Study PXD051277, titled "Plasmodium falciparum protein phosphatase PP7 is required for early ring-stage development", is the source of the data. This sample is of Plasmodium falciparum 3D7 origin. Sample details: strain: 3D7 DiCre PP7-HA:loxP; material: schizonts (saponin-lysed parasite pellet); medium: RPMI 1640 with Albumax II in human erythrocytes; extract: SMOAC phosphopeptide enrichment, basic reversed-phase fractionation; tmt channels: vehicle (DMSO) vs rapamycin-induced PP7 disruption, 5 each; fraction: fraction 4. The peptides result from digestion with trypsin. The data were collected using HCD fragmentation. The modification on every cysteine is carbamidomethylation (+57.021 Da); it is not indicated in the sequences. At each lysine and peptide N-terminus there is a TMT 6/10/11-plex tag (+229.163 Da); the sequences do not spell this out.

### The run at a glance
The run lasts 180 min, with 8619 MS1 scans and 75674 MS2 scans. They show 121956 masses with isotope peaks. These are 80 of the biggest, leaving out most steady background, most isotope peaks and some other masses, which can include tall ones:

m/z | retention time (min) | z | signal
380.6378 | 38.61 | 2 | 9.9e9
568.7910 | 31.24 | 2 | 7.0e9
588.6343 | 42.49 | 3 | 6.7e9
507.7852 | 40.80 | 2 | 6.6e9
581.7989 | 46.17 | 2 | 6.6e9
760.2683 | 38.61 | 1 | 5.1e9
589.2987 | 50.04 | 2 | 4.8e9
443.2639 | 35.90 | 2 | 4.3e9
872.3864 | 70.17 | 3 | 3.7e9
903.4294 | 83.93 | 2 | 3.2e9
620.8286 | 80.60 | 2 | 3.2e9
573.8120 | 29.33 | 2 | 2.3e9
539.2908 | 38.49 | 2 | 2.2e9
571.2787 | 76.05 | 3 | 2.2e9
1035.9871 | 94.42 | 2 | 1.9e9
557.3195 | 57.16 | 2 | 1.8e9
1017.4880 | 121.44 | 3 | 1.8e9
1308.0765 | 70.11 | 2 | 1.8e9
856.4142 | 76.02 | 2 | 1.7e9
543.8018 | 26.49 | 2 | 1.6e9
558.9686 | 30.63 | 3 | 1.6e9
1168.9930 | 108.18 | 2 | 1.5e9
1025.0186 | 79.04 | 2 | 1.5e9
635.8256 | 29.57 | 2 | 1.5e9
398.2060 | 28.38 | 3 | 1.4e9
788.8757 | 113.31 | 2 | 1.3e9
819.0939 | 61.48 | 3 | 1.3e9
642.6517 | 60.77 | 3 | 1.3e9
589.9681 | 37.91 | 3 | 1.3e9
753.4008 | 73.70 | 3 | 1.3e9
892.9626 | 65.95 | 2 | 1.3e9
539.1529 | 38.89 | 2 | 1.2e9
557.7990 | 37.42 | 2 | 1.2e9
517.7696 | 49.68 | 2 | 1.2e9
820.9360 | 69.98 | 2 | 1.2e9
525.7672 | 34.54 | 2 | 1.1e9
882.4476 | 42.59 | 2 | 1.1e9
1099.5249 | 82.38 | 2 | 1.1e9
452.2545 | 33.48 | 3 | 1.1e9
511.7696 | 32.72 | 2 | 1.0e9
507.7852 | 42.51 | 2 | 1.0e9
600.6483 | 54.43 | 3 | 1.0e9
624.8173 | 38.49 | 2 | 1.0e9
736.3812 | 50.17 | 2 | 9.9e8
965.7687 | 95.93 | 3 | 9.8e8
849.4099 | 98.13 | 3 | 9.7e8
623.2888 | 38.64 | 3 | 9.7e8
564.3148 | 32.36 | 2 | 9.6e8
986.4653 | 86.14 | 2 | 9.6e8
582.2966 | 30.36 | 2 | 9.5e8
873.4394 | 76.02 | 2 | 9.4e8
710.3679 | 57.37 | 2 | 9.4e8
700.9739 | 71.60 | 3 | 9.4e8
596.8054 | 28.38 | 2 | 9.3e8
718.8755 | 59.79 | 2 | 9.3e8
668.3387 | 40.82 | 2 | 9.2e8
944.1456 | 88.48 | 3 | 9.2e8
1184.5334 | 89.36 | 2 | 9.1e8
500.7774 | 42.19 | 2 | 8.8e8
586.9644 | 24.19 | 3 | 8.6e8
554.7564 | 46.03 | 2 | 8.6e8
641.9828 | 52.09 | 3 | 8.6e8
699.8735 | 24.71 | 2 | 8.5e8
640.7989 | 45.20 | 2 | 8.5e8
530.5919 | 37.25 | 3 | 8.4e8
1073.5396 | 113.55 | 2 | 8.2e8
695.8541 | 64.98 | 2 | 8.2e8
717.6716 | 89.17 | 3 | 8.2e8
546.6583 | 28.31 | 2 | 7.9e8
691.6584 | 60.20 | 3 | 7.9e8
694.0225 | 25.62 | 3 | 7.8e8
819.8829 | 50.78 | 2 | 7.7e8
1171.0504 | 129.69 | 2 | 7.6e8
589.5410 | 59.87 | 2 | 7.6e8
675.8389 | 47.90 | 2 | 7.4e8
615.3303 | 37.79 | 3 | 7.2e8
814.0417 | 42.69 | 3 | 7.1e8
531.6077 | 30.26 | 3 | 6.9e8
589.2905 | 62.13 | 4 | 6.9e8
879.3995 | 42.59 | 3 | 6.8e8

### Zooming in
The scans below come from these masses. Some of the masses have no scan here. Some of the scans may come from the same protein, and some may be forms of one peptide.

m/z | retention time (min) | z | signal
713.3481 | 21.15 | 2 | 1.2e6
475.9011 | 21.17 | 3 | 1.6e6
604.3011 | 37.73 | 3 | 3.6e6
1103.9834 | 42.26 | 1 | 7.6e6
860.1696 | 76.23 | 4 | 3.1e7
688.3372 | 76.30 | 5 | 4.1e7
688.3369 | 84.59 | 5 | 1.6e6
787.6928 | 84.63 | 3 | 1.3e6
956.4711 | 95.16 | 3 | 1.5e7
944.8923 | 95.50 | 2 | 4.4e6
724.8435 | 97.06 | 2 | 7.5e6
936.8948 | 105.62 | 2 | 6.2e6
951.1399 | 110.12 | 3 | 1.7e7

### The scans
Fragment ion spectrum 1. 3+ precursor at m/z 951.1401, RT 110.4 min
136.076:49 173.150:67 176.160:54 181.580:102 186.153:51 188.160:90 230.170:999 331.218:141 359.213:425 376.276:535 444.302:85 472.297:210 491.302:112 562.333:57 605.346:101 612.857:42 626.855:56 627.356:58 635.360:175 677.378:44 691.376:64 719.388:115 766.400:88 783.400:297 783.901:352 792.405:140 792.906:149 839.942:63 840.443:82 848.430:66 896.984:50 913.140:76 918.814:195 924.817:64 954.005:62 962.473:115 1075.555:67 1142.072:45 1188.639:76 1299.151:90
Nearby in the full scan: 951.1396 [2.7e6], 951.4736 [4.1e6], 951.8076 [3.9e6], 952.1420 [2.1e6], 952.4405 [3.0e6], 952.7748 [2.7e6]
Ranking: {"EIYMKEES(+79.97)DLLNENNDK": "very strong, 99%"}
Protein: C2 domain-containing protein (PF3D7_0208100.1, O96168)
Assigned peaks:
whole tag: 230.17
y1: 376.28
b1: 359.21
b9-H3PO4++ isotope: 783.90
b9-H3PO4++: 783.40
b2: 472.30
b3: 635.36
a1: 331.22
y4: 719.39
y6: 962.47
y2: 491.30
y3: 605.35
b4: 766.40
a2: 444.30
b10-H3PO4++ isotope: 840.44
y8: 1188.64
y7: 1075.56
y5: 848.43
b7++: 691.38
b10-H3PO4++: 839.94
b6++ isotope: 627.36
b5++: 562.33
b6++: 626.86
immonium Y: 136.08

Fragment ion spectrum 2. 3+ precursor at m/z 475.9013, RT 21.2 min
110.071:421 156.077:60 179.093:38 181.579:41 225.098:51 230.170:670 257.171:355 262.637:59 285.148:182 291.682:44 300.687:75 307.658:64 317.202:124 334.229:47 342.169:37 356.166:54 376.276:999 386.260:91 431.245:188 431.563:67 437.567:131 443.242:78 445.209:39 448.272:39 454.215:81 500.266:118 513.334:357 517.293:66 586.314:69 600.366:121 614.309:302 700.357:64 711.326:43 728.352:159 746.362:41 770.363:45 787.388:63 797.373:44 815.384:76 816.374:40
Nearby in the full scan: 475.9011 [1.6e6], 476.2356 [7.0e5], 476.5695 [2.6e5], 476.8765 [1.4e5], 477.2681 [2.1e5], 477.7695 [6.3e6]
Ranking: {"SNS(+79.97)NNSHK": "very strong, 99%"}
Protein: C2 domain-containing protein (PF3D7_0208100.1, O96168)
Assigned peaks:
y1: 376.28
whole tag: 230.17
immonium H: 110.07
y2: 513.33
y2++: 257.17
b4-H3PO4: 614.31
b2: 431.25
b5-H3PO4: 728.35
b1: 317.20
y3: 600.37
b3-H3PO4: 500.27
precursor-H3PO4+++: 443.24
b6-H3PO4: 815.38
y3++: 300.69
int SH: 225.10
y3-H2O++: 291.68

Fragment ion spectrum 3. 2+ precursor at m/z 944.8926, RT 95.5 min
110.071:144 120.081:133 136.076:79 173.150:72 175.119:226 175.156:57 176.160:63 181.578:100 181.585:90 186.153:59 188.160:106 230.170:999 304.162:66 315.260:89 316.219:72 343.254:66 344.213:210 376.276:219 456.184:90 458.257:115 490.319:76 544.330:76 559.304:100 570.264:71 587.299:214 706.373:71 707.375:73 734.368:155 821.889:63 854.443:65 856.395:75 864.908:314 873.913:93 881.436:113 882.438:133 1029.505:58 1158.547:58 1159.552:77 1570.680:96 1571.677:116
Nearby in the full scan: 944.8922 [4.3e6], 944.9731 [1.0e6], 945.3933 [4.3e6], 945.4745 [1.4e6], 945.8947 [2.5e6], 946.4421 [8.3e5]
Ranking: {"NNEFFFENS(+79.97)M(+15.99)ER": "very strong, 99%"}
Protein: C2 domain-containing protein (PF3D7_0208100.1, O96168)
Assigned peaks:
whole tag: 230.17
y1: 175.12
b3: 587.30
b1: 344.21
b4: 734.37
immonium F: 120.08
b2: 458.26
b5: 881.44
a3: 559.30
a1: 316.22
a4: 706.37
y2: 304.16

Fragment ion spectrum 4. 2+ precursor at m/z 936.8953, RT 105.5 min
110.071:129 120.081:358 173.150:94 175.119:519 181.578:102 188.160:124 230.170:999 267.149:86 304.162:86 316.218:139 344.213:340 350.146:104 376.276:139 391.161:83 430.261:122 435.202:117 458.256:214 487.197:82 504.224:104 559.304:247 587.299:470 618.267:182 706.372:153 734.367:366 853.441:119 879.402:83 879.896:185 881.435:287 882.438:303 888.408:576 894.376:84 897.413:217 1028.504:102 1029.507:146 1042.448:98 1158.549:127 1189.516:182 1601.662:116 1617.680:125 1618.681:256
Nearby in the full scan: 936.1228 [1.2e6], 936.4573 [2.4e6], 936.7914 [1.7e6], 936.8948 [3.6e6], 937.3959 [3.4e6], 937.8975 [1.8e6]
Against scan 3, the neutral mass is about 15.99 Da lighter. The peaks in common include scan 3's b1, b2, b3, b4, b5, y1 and y2.
Ranking: {"NNEFFFENS(+79.97)MER": "very strong, 99%"}
Protein: C2 domain-containing protein (PF3D7_0208100.1, O96168)
Assigned peaks:
whole tag: 230.17
y1: 175.12
b3: 587.30
b4: 734.37
immonium F: 120.08
b1: 344.21
b5 isotope: 882.44
b5: 881.44
a3: 559.30
b2: 458.26
y5-H3PO4: 618.27
a4: 706.37
a1: 316.22
a2: 430.26
a5: 853.44
y3: 435.20
y4-H3PO4: 504.22
b6: 1028.50
y2: 304.16
y7-H3PO4: 894.38
int NEF: 391.16

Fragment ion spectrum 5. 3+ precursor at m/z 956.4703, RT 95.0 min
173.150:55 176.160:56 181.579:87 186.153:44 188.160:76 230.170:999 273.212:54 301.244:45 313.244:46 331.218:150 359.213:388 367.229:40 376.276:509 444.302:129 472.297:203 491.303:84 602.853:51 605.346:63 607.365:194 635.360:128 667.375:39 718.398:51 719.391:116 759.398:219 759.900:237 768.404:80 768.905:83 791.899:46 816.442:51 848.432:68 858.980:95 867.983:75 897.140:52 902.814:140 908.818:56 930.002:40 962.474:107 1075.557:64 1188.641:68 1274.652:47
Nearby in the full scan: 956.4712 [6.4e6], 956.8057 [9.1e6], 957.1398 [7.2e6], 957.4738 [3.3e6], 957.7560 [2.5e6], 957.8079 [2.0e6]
Relative to scan 1, the neutral mass is about 15.99 Da heavier. Recurring here: scan 1's y1, y2, y3, y4, y5, y6, y7 and y8.
Ranking: {"EIYM(+15.99)KEES(+79.97)DLLNENNDK": "very strong, 98%"}
Protein: C2 domain-containing protein (PF3D7_0208100.1, O96168)
Assigned peaks:
whole tag: 230.17
y1: 376.28
b1: 359.21
b2: 472.30
a3: 607.37
a1: 331.22
a2: 444.30
b3: 635.36
y4: 719.39
y6: 962.47
y2: 491.30
y8: 1188.64
y5: 848.43
y7: 1075.56
y3: 605.35
b4-CH4SO: 718.40

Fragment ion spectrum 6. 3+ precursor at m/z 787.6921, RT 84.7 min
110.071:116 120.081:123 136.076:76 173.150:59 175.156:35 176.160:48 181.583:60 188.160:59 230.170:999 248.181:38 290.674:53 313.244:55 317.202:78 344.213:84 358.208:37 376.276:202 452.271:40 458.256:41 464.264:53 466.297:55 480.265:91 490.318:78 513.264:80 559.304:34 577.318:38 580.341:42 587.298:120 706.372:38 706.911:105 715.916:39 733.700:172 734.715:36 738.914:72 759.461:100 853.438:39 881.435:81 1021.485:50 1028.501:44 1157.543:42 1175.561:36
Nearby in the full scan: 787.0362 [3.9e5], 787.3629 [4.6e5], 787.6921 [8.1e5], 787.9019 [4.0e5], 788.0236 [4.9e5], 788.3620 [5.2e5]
Relative to scan 3, this peptide measures about 472.28 Da heavier. The peaks in common include that scan's b1, b2, b3 and b5.
Ranking: {"NNEFFFEN(+0.98)S(+79.97)M(+15.99)ERNK": "moderate, 65%", "NNEFFFENS(+79.97)M(+15.99)ERN(+0.98)K": "very weak, 15%", "NNEFFFENS(+79.97)M(+15.99)ERNK isolated at M+1": "very weak, 5%"}
Protein: C2 domain-containing protein (PF3D7_0208100.1, O96168)
Assigned peaks under the best match:
whole tag: 230.17
y1: 376.28
immonium F: 120.08
b3: 587.30
b1: 344.21
b5: 881.44
y2: 490.32
b6: 1028.50
b7: 1157.54
b2: 458.26
a5: 853.44
a3: 559.30

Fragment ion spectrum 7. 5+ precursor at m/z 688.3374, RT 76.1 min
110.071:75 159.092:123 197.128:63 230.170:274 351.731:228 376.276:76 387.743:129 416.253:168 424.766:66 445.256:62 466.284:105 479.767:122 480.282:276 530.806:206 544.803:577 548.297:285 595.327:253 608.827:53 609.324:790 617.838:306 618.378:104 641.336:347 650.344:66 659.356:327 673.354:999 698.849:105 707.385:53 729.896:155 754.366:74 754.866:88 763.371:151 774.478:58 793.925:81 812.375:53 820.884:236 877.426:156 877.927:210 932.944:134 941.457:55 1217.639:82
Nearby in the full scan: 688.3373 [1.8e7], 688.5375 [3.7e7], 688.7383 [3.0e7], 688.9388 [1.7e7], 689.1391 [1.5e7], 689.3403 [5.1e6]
Ranking: {"KDEQEEQIQLDEDWHS(+79.97)DRGANK": "very strong, 99%"}
Protein: C2 domain-containing protein (PF3D7_0208100.1, O96168)
Assigned peaks:
b7++: 673.35
b6++: 609.32
b5++: 544.80
y9-H3PO4++: 641.34
y8-H3PO4++: 548.30
b4++: 480.28
whole tag: 230.17
y12-H3PO4++: 820.88
b2++: 351.73
y13-H3PO4++ isotope: 877.93
b3++: 416.25
y13-H3PO4++: 877.43
b8++: 729.90
y11-H3PO4++: 763.37
y5++: 387.74
immonium W: 159.09
y7-H3PO4++: 479.77
y10-H3PO4++: 698.85
y4: 618.38
b6: 1217.64
b9++: 793.93
y1: 376.28
immonium H: 110.07
y6++: 445.26
y5: 774.48
y14-H3PO4++: 941.46

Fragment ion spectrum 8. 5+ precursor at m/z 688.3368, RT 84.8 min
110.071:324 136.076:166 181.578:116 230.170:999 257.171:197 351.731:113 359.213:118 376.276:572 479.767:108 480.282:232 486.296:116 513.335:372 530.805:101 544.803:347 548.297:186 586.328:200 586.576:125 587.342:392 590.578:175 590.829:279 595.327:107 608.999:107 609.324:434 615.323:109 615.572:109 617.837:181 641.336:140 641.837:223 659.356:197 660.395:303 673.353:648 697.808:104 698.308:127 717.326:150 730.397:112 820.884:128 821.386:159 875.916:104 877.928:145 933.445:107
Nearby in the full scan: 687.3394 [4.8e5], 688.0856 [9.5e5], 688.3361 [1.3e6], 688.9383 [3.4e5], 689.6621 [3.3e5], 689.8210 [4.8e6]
The same precursor as scan 7, but 9 min later. Recurring here: scan 7's b2++, b4++, b5++, b6++, b7++ and y1.
Ranking: {"KDEQEEQIQLDEDWHS(+79.97)DRGANK": "strong, 90%"}
Protein: C2 domain-containing protein (PF3D7_0208100.1, O96168)
Assigned peaks:
whole tag: 230.17
b7++: 673.35
y1: 376.28
b6++: 609.32
b5++: 544.80
immonium H: 110.07
b4++: 480.28
y8-H3PO4++: 548.30
y12-H3PO4++ isotope: 821.39
y9-H3PO4++: 641.34
y12-H3PO4++: 820.88
b2++: 351.73
y7-H3PO4++: 479.77

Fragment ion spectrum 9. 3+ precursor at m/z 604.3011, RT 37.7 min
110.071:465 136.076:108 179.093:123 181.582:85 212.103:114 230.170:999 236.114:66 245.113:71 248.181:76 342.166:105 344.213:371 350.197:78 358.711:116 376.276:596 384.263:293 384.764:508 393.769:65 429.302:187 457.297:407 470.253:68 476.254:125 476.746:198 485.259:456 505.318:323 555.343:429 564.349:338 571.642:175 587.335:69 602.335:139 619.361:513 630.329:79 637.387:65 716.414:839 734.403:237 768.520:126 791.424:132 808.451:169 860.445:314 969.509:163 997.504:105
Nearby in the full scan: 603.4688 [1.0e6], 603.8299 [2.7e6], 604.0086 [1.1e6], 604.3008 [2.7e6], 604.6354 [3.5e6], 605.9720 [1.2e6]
Ranking: {"NIYNGS(+79.97)HPNEK": "very strong, 99%"}
Protein: C2 domain-containing protein (PF3D7_0208100.1, O96168)
Assigned peaks:
whole tag: 230.17
y4: 716.41
y1: 376.28
y3: 619.36
immonium H: 110.07
b2: 457.30
b1: 344.21
y2: 505.32
b6-H3PO4: 860.45
b4: 734.40
a2: 429.30
precursor-H3PO4+++: 571.64
y3-NH3: 602.34
b5: 791.42
y4++: 358.71
int PN: 212.10
immonium Y: 136.08
b7-H3PO4: 997.50
y4-NH3++: 350.20

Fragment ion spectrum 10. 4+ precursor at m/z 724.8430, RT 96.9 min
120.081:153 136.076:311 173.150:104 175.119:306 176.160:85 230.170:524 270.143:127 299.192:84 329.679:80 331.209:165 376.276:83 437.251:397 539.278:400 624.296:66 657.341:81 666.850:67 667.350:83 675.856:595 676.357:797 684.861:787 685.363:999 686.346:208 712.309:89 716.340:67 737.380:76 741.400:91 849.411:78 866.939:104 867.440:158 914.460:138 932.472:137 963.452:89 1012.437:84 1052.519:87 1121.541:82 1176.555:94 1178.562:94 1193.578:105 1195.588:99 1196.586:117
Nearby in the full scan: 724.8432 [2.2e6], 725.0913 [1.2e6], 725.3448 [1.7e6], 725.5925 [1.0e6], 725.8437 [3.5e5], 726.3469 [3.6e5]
Ranking: {"HGDFYNIKS(+79.97)DDLNNS(+79.97)NIGVR": "strong, 90%"}
Protein: C2 domain-containing protein (PF3D7_0208100.1, O96168)
Assigned peaks:
whole tag: 230.17
b3: 539.28
immonium Y: 136.08
y1: 175.12
b4: 686.35
y3: 331.21
b11-H3PO4++ isotope: 867.44
immonium F: 120.08
b3++: 270.14
b11-H3PO4++: 866.94
y7-H3PO4: 741.40
b6: 963.45
b5: 849.41

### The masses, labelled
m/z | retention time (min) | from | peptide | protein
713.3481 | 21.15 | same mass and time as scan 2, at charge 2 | SNS(+79.97)NNSHK | C2 domain-containing protein (O96168)
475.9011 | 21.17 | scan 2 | SNS(+79.97)NNSHK | C2 domain-containing protein (O96168)
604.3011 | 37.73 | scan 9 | NIYNGS(+79.97)HPNEK | C2 domain-containing protein (O96168)
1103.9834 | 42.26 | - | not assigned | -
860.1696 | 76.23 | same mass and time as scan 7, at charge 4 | KDEQEEQIQLDEDWHS(+79.97)DRGANK | C2 domain-containing protein (O96168)
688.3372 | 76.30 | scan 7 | KDEQEEQIQLDEDWHS(+79.97)DRGANK | C2 domain-containing protein (O96168)
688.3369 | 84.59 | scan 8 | KDEQEEQIQLDEDWHS(+79.97)DRGANK | C2 domain-containing protein (O96168)
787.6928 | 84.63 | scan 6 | NNEFFFEN(+0.98)S(+79.97)M(+15.99)ERNK (uncertain) | C2 domain-containing protein (O96168)
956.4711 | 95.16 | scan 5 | EIYM(+15.99)KEES(+79.97)DLLNENNDK | C2 domain-containing protein (O96168)
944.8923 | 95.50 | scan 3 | NNEFFFENS(+79.97)M(+15.99)ER | C2 domain-containing protein (O96168)
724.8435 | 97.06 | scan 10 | HGDFYNIKS(+79.97)DDLNNS(+79.97)NIGVR | C2 domain-containing protein (O96168)
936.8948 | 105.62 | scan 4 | NNEFFFENS(+79.97)MER | C2 domain-containing protein (O96168)
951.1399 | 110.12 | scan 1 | EIYMKEES(+79.97)DLLNENNDK | C2 domain-containing protein (O96168)

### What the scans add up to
- Scans 1, 2, 3, 4, 5, 6, 7, 8, 9 and 10: 7 peptides of C2 domain-containing protein (PF3D7_0208100.1, O96168). These scans cover residues 269-282, 414-421, 724-745, 765-781, 784-803 and 961-971 of its 1789 residues.